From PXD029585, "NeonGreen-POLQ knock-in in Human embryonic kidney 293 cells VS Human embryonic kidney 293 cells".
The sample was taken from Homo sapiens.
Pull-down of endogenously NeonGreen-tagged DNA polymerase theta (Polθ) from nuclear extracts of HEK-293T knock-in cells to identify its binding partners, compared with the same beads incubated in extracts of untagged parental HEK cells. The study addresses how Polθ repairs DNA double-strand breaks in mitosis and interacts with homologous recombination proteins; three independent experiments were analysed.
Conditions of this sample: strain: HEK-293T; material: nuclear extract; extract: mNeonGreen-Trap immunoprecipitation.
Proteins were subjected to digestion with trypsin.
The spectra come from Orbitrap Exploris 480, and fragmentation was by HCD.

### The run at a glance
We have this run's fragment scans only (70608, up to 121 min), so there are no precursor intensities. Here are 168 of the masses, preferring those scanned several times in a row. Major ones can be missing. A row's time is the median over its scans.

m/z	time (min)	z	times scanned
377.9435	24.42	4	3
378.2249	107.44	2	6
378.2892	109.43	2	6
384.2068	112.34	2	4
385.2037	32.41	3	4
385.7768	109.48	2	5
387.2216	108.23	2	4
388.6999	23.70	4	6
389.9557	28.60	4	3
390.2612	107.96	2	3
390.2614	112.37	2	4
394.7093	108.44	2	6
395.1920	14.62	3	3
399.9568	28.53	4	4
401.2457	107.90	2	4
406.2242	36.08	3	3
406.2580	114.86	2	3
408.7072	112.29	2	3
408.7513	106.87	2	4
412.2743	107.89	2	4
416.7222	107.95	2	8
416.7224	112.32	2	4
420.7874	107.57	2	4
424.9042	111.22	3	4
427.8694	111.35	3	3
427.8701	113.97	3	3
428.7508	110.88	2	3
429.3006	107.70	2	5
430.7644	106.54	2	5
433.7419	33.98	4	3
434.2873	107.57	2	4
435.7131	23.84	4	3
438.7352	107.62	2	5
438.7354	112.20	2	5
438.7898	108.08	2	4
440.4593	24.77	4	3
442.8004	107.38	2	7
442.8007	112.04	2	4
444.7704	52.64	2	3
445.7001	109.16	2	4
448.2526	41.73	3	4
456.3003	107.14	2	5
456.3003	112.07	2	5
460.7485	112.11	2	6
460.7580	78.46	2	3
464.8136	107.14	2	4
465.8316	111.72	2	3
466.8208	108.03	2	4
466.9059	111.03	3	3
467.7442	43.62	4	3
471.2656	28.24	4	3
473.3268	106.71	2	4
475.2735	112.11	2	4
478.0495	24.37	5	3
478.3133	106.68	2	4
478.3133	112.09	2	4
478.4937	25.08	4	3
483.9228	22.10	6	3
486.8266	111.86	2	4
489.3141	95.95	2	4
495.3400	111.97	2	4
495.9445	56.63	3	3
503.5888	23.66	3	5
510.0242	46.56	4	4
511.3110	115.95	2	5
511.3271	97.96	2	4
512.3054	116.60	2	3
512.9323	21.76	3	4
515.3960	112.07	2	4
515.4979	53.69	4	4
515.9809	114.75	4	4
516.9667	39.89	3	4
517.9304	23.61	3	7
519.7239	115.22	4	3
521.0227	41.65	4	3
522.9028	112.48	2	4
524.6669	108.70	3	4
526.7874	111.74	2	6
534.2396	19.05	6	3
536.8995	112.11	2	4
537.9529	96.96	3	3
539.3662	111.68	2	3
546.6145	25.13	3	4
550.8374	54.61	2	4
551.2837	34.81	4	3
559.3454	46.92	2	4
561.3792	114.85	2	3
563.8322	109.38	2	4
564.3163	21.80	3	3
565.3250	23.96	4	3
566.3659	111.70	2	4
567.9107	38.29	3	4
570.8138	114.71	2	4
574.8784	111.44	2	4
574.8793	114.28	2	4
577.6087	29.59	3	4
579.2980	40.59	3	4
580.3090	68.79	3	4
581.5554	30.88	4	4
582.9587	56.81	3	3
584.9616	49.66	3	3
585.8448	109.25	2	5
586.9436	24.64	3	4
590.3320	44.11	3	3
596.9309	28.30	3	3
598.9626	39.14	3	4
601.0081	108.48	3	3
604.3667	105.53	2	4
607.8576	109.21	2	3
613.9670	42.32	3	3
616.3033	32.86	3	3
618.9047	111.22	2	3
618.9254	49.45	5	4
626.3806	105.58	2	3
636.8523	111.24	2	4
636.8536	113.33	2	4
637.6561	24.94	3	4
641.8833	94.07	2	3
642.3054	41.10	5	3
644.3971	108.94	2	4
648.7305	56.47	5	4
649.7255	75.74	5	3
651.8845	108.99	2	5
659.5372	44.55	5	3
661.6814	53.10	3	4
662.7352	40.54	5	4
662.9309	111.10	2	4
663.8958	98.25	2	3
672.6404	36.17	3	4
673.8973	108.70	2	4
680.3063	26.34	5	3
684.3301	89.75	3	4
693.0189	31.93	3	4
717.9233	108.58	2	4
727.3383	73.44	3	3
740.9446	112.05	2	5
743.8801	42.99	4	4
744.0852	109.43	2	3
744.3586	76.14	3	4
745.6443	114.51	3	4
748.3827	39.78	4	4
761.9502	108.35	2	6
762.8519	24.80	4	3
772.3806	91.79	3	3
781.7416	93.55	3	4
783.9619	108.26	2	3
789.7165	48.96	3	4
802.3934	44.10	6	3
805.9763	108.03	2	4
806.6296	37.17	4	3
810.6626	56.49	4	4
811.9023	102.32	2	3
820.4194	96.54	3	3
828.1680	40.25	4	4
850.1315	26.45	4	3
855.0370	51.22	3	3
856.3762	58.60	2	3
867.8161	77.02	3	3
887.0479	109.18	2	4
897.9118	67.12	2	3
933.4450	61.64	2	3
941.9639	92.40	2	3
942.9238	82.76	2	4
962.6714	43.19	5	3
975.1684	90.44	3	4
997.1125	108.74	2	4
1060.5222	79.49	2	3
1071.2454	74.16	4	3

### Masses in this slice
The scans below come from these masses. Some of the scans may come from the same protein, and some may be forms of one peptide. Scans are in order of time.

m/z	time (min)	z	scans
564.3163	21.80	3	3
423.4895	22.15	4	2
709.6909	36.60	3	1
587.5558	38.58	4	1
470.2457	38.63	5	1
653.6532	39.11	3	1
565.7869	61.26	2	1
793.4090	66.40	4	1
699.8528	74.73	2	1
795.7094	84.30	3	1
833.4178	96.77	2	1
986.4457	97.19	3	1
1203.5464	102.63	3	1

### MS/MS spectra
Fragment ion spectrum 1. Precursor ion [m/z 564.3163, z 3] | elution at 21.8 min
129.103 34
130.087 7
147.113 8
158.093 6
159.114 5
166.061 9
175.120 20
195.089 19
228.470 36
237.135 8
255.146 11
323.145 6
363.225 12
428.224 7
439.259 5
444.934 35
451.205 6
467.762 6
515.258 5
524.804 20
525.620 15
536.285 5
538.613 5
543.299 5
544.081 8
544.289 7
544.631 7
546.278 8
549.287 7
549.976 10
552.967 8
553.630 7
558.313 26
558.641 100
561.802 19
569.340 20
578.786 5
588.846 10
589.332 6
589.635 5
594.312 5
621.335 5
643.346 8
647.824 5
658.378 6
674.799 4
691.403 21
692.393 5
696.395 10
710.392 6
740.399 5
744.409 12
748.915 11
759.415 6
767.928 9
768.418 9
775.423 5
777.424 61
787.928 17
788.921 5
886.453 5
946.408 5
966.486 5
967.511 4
ID: VSGDRKPPERPTVPR
Conf.: firm
Marked peaks: 558.641 -> prec-NH3^3 | 558.313 -> prec-H2O^3 | 175.120 -> y1 | 569.340 -> y5 | 524.804 -> y9^2 | 561.802 -> b10^2 | 787.928 -> y14-NH3^2 | 363.225 -> y6^2 | 744.409 -> y13-NH3^2 | 255.146 -> y2-NH3 | 588.846 -> y10^2 | 643.346 -> b6 | 158.093 -> y1-NH3 | 467.762 -> y8-NH3^2 | 658.378 -> y11-NH3^2 | 710.392 -> b13^2 | 966.486 -> b9 | 159.114 -> a2 | 740.399 -> b7 | 515.258 -> b5

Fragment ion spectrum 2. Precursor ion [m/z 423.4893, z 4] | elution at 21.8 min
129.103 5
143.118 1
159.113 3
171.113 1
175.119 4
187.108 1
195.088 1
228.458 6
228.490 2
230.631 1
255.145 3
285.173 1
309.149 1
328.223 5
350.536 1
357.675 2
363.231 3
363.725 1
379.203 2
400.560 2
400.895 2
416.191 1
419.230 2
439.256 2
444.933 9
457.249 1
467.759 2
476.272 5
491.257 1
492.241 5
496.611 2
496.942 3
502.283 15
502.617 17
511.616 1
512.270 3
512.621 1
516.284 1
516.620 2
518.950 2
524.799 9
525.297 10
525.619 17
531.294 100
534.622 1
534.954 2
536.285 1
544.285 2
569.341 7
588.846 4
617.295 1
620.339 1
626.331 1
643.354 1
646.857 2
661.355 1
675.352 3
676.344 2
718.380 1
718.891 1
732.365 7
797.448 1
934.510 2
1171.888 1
The same neutral mass as scan 1, in a different charge state and at about the same time. The peaks in common include scan 1's b6, y1, y5, y9^2 and y10^2.
ID: VSGDRKPPERPTVPR
Conf.: firm
Marked peaks: 531.294 -> y14^3 | 502.617 -> y13^3 iso1 | 502.283 -> y13^3 | 525.297 -> y9^2 iso1 | 444.933 -> y11^3 | 524.799 -> y9^2 | 569.341 -> y5 | 476.272 -> y8^2 | 175.119 -> y1 | 588.846 -> y10^2 | 159.113 -> a2 | 255.145 -> y2-NH3 | 419.230 -> b8^2 | 467.759 -> y8-NH3^2 | 934.510 -> y8-NH3 | 643.354 -> b6 | 516.284 -> y9-NH3^2 | 416.191 -> int. SGDR | 457.249 -> int. GDRK | 285.173 -> y5^2 | 187.108 -> b2 | 626.331 -> b6-NH3

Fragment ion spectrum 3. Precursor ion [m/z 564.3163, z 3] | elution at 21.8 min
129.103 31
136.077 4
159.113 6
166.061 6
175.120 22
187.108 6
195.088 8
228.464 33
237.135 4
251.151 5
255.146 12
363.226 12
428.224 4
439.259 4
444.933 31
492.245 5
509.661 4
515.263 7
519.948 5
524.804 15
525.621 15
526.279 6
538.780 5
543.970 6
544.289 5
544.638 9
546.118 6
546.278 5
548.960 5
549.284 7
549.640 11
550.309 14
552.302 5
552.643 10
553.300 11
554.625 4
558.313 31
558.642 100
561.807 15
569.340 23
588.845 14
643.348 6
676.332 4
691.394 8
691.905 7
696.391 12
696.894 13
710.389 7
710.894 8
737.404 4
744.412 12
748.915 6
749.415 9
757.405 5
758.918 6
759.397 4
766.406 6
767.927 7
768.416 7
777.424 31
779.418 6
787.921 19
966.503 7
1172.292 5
Same precursor as scan 1 and at about the same time. Recurring here: that scan's b9, b10^2, b13^2, y1, y5, y6^2, y9^2 and y10^2.
ID: VSGDRKPPERPTVPR
Conf.: firm
Marked peaks: 558.642 -> prec-NH3^3 | 558.313 -> prec-H2O^3 | 569.340 -> y5 | 175.120 -> y1 | 787.921 -> y14-NH3^2 | 524.804 -> y9^2 | 561.807 -> b10^2 | 588.845 -> y10^2 | 255.146 -> y2-NH3 | 744.412 -> y13-NH3^2 | 363.226 -> y6^2 | 553.300 -> b10-NH3^2 | 710.894 -> b13^2 iso1 | 966.503 -> b9 | 515.263 -> b5 | 710.389 -> b13^2 | 643.348 -> b6 | 187.108 -> b2 | 159.113 -> a2 | 758.918 -> b14^2

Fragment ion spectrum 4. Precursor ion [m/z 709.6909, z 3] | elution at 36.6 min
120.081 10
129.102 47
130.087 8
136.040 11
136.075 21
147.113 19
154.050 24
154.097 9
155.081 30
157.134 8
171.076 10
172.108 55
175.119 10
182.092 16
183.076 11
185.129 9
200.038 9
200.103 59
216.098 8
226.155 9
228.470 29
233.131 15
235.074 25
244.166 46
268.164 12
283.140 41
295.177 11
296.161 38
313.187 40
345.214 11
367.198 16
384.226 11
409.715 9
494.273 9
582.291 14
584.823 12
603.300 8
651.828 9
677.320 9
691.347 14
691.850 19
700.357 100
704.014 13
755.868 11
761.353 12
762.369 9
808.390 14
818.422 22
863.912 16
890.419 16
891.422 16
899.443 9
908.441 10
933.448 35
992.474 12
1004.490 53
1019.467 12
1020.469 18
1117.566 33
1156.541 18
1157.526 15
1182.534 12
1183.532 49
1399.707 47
ID: QALAQSEPGQLADSKEETPK
Conf.: firm
Marked peaks: 700.357 -> y13^2 | 200.103 -> b2 | 172.108 -> a2 | 1004.490 -> y9 | 129.102 -> y1-H2O | 1399.707 -> y13 | 244.166 -> y2 | 283.140 -> int. PGQ | 313.187 -> b3 | 296.161 -> b3-NH3 | 933.448 -> y8 | 1117.566 -> y10 | 155.081 -> int. PG | 818.422 -> y7 | 147.113 -> y1 | 691.850 -> y13-NH3^2 | 367.198 -> b4-NH3 | 863.912 -> y16-NH3^2 | 182.092 -> b2-H2O | 582.291 -> b6-NH3 | 808.390 -> y15^2 | 691.347 -> y13-H2O^2 | 704.014 -> prec-NH3^3 | 992.474 -> b10-H2O | 345.214 -> y3 | 183.076 -> b2-NH3 | 384.226 -> b4 | 755.868 -> y14-H2O^2 | 295.177 -> b3-H2O | 226.155 -> y2-H2O | 651.828 -> y12^2 | 494.273 -> b5-H2O | 409.715 -> y7^2 | 185.129 -> int. AL | 157.134 -> int. AL-CO | 130.087 -> y1-NH3 | 603.300 -> y5 | 216.098 -> int. QS

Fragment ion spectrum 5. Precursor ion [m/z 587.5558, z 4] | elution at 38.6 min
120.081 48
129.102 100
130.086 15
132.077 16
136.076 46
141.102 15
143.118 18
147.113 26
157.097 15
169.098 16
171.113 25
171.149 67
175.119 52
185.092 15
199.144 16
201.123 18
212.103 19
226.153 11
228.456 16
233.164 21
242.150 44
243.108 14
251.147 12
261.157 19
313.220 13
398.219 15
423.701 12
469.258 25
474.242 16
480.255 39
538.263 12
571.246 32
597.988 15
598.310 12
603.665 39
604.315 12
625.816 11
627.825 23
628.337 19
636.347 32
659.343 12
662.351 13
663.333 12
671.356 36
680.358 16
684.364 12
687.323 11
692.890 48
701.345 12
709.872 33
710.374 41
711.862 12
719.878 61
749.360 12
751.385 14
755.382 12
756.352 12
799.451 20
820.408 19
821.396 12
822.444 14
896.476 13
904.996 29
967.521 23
ID: IFHAPNASAPSSSLSTFKDKNK
Conf.: good
Marked peaks: 129.102 -> y1-H2O | 719.878 -> y13^2 | 120.081 -> Imm-F | 480.255 -> y13^3 | 671.356 -> y12^2 | 147.113 -> y1 | 469.258 -> b4 | 967.521 -> y8 | 233.164 -> a2 | 820.408 -> b8-H2O | 261.157 -> b2 | 680.358 -> b6 | 130.086 -> y1-NH3 | 398.219 -> b3 | 751.385 -> b7 | 662.351 -> b6-H2O | 663.333 -> b6-NH3 | 538.263 -> b11-H2O^2 | 821.396 -> b8-NH3

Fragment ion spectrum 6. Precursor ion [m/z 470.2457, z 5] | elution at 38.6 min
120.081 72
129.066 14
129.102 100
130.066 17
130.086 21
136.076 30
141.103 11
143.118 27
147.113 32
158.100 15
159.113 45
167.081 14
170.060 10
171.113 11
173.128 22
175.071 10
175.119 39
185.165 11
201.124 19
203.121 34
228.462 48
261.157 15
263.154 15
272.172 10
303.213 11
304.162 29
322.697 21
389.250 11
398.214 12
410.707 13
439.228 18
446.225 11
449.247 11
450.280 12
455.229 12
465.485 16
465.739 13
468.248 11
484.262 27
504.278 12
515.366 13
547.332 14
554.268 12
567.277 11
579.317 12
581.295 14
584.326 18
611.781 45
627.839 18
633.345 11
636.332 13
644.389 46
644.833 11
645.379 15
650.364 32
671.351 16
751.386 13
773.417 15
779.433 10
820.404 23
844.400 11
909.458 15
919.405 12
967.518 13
The same neutral mass as scan 5, at another charge and at about the same time. Shared peaks include scan 5's b2, b3, b7, y1, y8 and y12^2.
ID: IFHAPNASAPSSSLSTFKDKNK
Conf.: firm
Marked peaks: 129.102 -> y1-H2O | 120.081 -> Imm-F | 147.113 -> y1 | 484.262 -> y8^2 | 820.404 -> b8-H2O | 130.086 -> y1-NH3 | 627.839 -> y11^2 | 584.326 -> y10^2 | 671.351 -> y12^2 | 909.458 -> b9 | 261.157 -> b2 | 751.386 -> b7 | 410.707 -> b8-H2O^2 | 967.518 -> y8 | 455.229 -> b9^2 | 504.278 -> y4 | 398.214 -> b3 | 389.250 -> y3 | 446.225 -> b9-H2O^2 | 779.433 -> y6

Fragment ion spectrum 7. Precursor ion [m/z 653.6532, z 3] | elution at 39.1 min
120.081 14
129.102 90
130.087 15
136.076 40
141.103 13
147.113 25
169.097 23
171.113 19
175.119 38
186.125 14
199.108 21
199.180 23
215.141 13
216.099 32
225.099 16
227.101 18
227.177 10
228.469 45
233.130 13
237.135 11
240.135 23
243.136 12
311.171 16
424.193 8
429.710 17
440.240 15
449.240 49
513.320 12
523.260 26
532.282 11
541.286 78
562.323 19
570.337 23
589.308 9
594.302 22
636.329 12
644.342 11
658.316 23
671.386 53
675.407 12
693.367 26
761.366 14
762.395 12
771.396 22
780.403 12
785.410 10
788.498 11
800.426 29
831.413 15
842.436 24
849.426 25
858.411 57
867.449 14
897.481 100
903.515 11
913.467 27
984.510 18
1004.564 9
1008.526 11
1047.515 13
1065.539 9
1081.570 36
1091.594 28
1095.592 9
ID: IEKEDGLTSQPGNEQWK
Conf.: good
Marked peaks: 129.102 -> y1-H2O | 858.411 -> y7 | 147.113 -> y1 | 429.710 -> y7^2 | 130.087 -> y1-NH3 | 761.366 -> y6 | 215.141 -> a2 | 243.136 -> b2 | 785.410 -> b7

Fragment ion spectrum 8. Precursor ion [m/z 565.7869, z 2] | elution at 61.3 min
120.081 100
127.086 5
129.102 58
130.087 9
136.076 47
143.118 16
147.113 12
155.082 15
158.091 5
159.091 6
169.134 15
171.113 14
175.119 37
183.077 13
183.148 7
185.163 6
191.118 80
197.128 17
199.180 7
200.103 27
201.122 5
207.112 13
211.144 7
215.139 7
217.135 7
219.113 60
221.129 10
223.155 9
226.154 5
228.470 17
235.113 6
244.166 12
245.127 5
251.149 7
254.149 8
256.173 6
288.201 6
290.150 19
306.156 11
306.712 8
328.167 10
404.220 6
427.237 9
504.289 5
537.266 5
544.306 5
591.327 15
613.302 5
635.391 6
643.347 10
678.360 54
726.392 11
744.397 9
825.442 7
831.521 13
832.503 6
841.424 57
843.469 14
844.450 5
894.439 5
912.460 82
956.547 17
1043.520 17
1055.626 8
ID: AFAYSSCLIR
Conf.: firm
Marked peaks: 120.081 -> Imm-F | 912.460 -> y8 | 191.118 -> a2 | 219.113 -> b2 | 841.424 -> y7 | 678.360 -> y6 | 136.076 -> Imm-Y | 175.119 -> y1 | 290.150 -> b3 | 591.327 -> y5 | 288.201 -> y2 | 158.091 -> y1-NH3
Another precursor seems to contribute: AQLPVMVIVTPQDRK, 3+, precursor 565.66. Ions: 147.113 -> y1 | 200.103 -> b2 | 744.397 -> y6 | 843.469 -> y7 | 956.547 -> y8 | 1055.626 -> y9

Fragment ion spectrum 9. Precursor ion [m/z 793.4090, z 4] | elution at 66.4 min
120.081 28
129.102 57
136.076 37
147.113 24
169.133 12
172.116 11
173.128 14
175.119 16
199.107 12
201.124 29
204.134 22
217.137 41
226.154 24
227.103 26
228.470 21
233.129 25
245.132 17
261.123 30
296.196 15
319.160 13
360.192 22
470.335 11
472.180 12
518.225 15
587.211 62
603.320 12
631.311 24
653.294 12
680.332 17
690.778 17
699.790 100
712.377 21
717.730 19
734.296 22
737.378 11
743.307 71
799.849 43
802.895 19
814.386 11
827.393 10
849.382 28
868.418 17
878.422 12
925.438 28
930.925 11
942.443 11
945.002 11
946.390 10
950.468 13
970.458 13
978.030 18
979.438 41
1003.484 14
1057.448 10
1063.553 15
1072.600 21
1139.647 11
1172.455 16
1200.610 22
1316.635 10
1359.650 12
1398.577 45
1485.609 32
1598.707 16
ID: LSIPKPNLNSTGVNMMSSVHLQQNNYGVK
Conf.: good
Marked peaks: 129.102 -> y1-H2O | 136.076 -> Imm-Y | 201.124 -> b2 | 925.438 -> y16^2 | 147.113 -> y1 | 1200.610 -> y10 | 802.895 -> y14^2 | 868.418 -> y15^2 | 296.196 -> b3-H2O | 1063.553 -> y9 | 173.128 -> a2 | 1003.484 -> y18^2 | 950.468 -> y8 | 737.378 -> y13^2 | 1316.635 -> y24^2
Another precursor seems to contribute: MLESGLPEMNDPYVLSPEDDDDHQKDGK, 4+, precursor 794.35. Ions: 204.134 -> y2 | 245.132 -> b2 | 319.160 -> y3 | 518.225 -> b5 | 631.311 -> b6 | 712.377 -> y6 | 1057.448 -> y9 | 1398.577 -> y12 | 1485.609 -> y13

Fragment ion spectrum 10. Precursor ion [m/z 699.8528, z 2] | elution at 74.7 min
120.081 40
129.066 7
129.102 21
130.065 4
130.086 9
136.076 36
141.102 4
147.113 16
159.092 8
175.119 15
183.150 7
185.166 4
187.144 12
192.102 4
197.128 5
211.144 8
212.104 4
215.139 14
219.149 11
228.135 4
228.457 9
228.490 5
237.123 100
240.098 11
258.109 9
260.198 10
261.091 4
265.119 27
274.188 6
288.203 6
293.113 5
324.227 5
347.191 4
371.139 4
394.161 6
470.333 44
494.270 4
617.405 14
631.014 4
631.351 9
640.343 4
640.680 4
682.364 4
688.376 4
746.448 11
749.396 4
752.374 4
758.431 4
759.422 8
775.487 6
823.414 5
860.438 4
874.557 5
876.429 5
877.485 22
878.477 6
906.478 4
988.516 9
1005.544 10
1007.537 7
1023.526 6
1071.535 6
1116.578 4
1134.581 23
ID: TYEQMEFPLLK
Conf.: firm
Marked peaks: 237.123 -> a2 | 470.333 -> y4 | 120.081 -> Imm-F | 136.076 -> Imm-Y | 265.119 -> b2 | 1134.581 -> y9 | 877.485 -> y7 | 129.102 -> y1-H2O | 147.113 -> y1 | 617.405 -> y5 | 746.448 -> y6 | 240.098 -> int. EQ-H2O | 260.198 -> y2 | 1005.544 -> y8 | 988.516 -> y8-NH3 | 130.086 -> y1-NH3 | 258.109 -> int. EQ | 211.144 -> int. PL | 183.150 -> int. PL-CO | 394.161 -> b3 | 324.227 -> int. PLL | 293.113 -> int. YE | 1116.578 -> y9-H2O | 494.270 -> y8-H2O^2 | 261.091 -> int. ME

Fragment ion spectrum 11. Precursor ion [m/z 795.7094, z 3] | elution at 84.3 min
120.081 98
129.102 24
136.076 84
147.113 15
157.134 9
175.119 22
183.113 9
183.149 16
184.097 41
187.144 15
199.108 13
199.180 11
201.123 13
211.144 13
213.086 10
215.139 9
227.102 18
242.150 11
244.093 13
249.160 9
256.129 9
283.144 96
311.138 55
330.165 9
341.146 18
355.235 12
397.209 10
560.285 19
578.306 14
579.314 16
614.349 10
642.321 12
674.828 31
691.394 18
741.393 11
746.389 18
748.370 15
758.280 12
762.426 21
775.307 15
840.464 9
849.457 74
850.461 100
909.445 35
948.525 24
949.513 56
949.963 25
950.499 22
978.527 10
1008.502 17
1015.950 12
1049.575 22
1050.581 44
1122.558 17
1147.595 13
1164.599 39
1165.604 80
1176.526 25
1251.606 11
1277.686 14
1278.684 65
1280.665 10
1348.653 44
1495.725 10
ID: ICTICNELFPENVYSVHFEK
Conf.: good
Marked peaks: 120.081 -> Imm-F | 136.076 -> Imm-Y | 1348.653 -> y11 | 909.445 -> y7 | 674.828 -> y11^2 | 129.102 -> y1-H2O | 560.285 -> y4 | 341.146 -> int. PEN | 746.389 -> y6 | 1008.502 -> y8 | 1122.558 -> y9 | 748.370 -> y12^2 | 147.113 -> y1 | 642.321 -> y5-NH3 | 1251.606 -> y10 | 1495.725 -> y12
Another precursor seems to contribute: FYLDTVSALNFAAR, 2+, precursor 794.41. Ions: 175.119 -> y1 | 311.138 -> b2 | 578.306 -> y5 | 762.426 -> y7 | 849.457 -> y8 | 948.525 -> y9 | 1049.575 -> y10 | 1164.599 -> y11 | 1277.686 -> y12

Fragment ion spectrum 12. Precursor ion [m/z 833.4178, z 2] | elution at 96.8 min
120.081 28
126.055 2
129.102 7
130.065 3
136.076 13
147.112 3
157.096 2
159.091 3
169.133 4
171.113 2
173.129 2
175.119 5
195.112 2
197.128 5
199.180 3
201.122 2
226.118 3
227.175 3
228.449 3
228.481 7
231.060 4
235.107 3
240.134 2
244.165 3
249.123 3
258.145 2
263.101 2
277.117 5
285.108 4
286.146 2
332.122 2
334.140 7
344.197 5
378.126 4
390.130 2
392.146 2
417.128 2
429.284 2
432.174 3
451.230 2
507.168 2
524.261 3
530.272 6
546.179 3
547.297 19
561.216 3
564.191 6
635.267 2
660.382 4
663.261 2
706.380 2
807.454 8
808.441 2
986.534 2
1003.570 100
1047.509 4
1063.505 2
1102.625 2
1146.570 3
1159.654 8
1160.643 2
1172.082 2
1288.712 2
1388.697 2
ID: DDFEGVPVFIPFQR
Conf.: firm
Marked peaks: 1003.570 -> y8 | 120.081 -> Imm-F | 547.297 -> y4 | 1159.654 -> y10 | 807.454 -> y6 | 334.140 -> int. FEG | 129.102 -> int. GV-CO | 564.191 -> b5 | 530.272 -> y4-NH3 | 175.119 -> y1 | 277.117 -> int. FE | 344.197 -> int. PVF | 197.128 -> int. VP | 660.382 -> y5 | 169.133 -> int. VP-CO | 378.126 -> b3 | 231.060 -> b2 | 546.179 -> b5-H2O | 235.107 -> int. DF-CO | 249.123 -> int. FE-CO | 986.534 -> y8-NH3 | 507.168 -> b4 | 663.261 -> b6 | 1102.625 -> y9 | 263.101 -> int. DF | 392.146 -> int. DFE | 157.096 -> int. GV | 635.267 -> a6 | 286.146 -> y2-NH3 | 1288.712 -> y11

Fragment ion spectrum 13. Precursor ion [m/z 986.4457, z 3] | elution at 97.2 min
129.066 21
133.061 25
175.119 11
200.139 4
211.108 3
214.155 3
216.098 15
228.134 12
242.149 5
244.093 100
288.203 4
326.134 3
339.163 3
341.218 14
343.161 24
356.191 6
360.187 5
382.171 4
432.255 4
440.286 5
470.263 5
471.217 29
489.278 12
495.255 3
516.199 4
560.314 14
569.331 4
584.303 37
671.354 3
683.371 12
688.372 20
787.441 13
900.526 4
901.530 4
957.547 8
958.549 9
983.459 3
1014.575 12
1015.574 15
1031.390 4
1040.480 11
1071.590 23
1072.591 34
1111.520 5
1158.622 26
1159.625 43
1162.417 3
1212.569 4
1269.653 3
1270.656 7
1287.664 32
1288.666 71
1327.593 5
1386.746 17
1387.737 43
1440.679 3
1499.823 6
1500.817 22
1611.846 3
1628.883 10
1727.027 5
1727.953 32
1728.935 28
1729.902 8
ID: QVEVD[Dehydrated]CQQCM[Oxidation]LEILDTAGTEQFTAMR
Conf.: speculative
Could also be: QVE[Dehydrated]VDCQQCM[Oxidation]LEILDTAGTEQFTAMR [speculative]; QVEVDCQQCM[Oxidation]LE[Dehydrated]ILDTAGTEQFTAMR [speculative]
The peaks do not settle the modification site.
Marked peaks for the leading candidate: 228.134 -> b2 | 175.119 -> y1 | 1040.480 -> y9 | 1327.593 -> y12 | 1111.520 -> y10 | 1212.569 -> y11 | 200.139 -> a2 | 339.163 -> b3-H2O | 983.459 -> y8 | 1440.679 -> y13 | 211.108 -> b2-NH3

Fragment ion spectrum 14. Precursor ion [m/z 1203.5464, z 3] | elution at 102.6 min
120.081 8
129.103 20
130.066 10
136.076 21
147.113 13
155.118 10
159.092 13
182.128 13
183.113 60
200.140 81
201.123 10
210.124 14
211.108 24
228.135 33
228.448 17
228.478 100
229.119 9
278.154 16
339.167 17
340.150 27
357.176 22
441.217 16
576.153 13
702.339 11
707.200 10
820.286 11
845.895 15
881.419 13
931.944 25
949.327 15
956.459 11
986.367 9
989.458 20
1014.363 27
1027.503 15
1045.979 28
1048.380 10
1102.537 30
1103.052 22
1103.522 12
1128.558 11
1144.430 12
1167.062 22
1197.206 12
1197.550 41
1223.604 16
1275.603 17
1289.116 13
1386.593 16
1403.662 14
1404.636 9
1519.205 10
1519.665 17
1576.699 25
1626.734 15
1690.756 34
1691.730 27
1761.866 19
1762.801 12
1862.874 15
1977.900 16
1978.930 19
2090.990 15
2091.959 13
ID: [Gln->pyro-Glu]-QVEVDCQQCM[Oxidation]LEILDTAGTEQFTAMRDLYMK
Conf.: firm
Marked peaks: 183.113 -> a2 | 1197.550 -> prec-H2O^3 | 1690.756 -> y29-H2O^2 | 1102.537 -> y19^2 | 340.150 -> b3 | 1576.699 -> y27-H2O^2 | 931.944 -> y16^2 | 211.108 -> b2 | 1167.062 -> y20^2 | 136.076 -> Imm-Y | 989.458 -> y17^2 | 129.103 -> y1-H2O | 1519.665 -> b27-NH3^2 | 1977.900 -> y17 | 278.154 -> y2 | 1223.604 -> y21^2 | 441.217 -> y3 | 1626.734 -> y28-NH3^2 | 1027.503 -> y8 | 1862.874 -> y16 | 845.895 -> y14^2 | 2090.990 -> y18 | 881.419 -> y15^2 | 147.113 -> y1 | 1128.558 -> y9 | 702.339 -> y11^2 | 956.459 -> y7 | 201.123 -> int. VE-CO | 229.119 -> int. VE | 120.081 -> Imm-F

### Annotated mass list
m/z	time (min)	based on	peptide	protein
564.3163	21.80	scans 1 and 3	VSGDRKPPERPTVPR	ZFP41
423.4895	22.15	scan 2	VSGDRKPPERPTVPR	ZFP41
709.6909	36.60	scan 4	QALAQSEPGQLADSKEETPK	ZRANB3
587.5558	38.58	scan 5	IFHAPNASAPSSSLSTFKDKNK	ADNP
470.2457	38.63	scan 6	IFHAPNASAPSSSLSTFKDKNK	ADNP
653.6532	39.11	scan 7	IEKEDGLTSQPGNEQWK	ZRANB3
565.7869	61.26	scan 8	AFAYSSCLIR	ZFP41
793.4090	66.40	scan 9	LSIPKPNLNSTGVNMMSSVHLQQNNYGVK	ADNP
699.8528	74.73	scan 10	TYEQMEFPLLK	ADNP
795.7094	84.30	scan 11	ICTICNELFPENVYSVHFEK	ADNP
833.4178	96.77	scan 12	DDFEGVPVFIPFQR	ZFP41
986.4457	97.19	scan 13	QVEVD[Dehydrated]CQQCM[Oxidation]LEILDTAGTEQFTAMR (only a guess)	RAP1A, if the peptide is right
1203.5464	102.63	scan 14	[Gln->pyro-Glu]-QVEVDCQQCM[Oxidation]LEILDTAGTEQFTAMRDLYMK	RAP1A

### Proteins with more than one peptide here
- Scans 1, 2, 3, 8 and 12: 3 peptides of Zinc finger protein 41 homolog (ZFP41, Q8N8Y5). These scans cover residues 30-44, 70-83 and 179-188 of its 198 residues.
- Scans 4 and 7: 2 peptides of DNA annealing helicase and endonuclease ZRANB3 (ZRANB3, Q5FWF4). These scans cover residues 687-723 of its 1079 residues.
- Scans 5, 6, 9, 10 and 11: 4 peptides of Activity-dependent neuroprotector homeobox protein (ADNP, Q9H2P0). These scans cover residues 127-148, 307-335, 448-467 and 718-728 of its 1102 residues.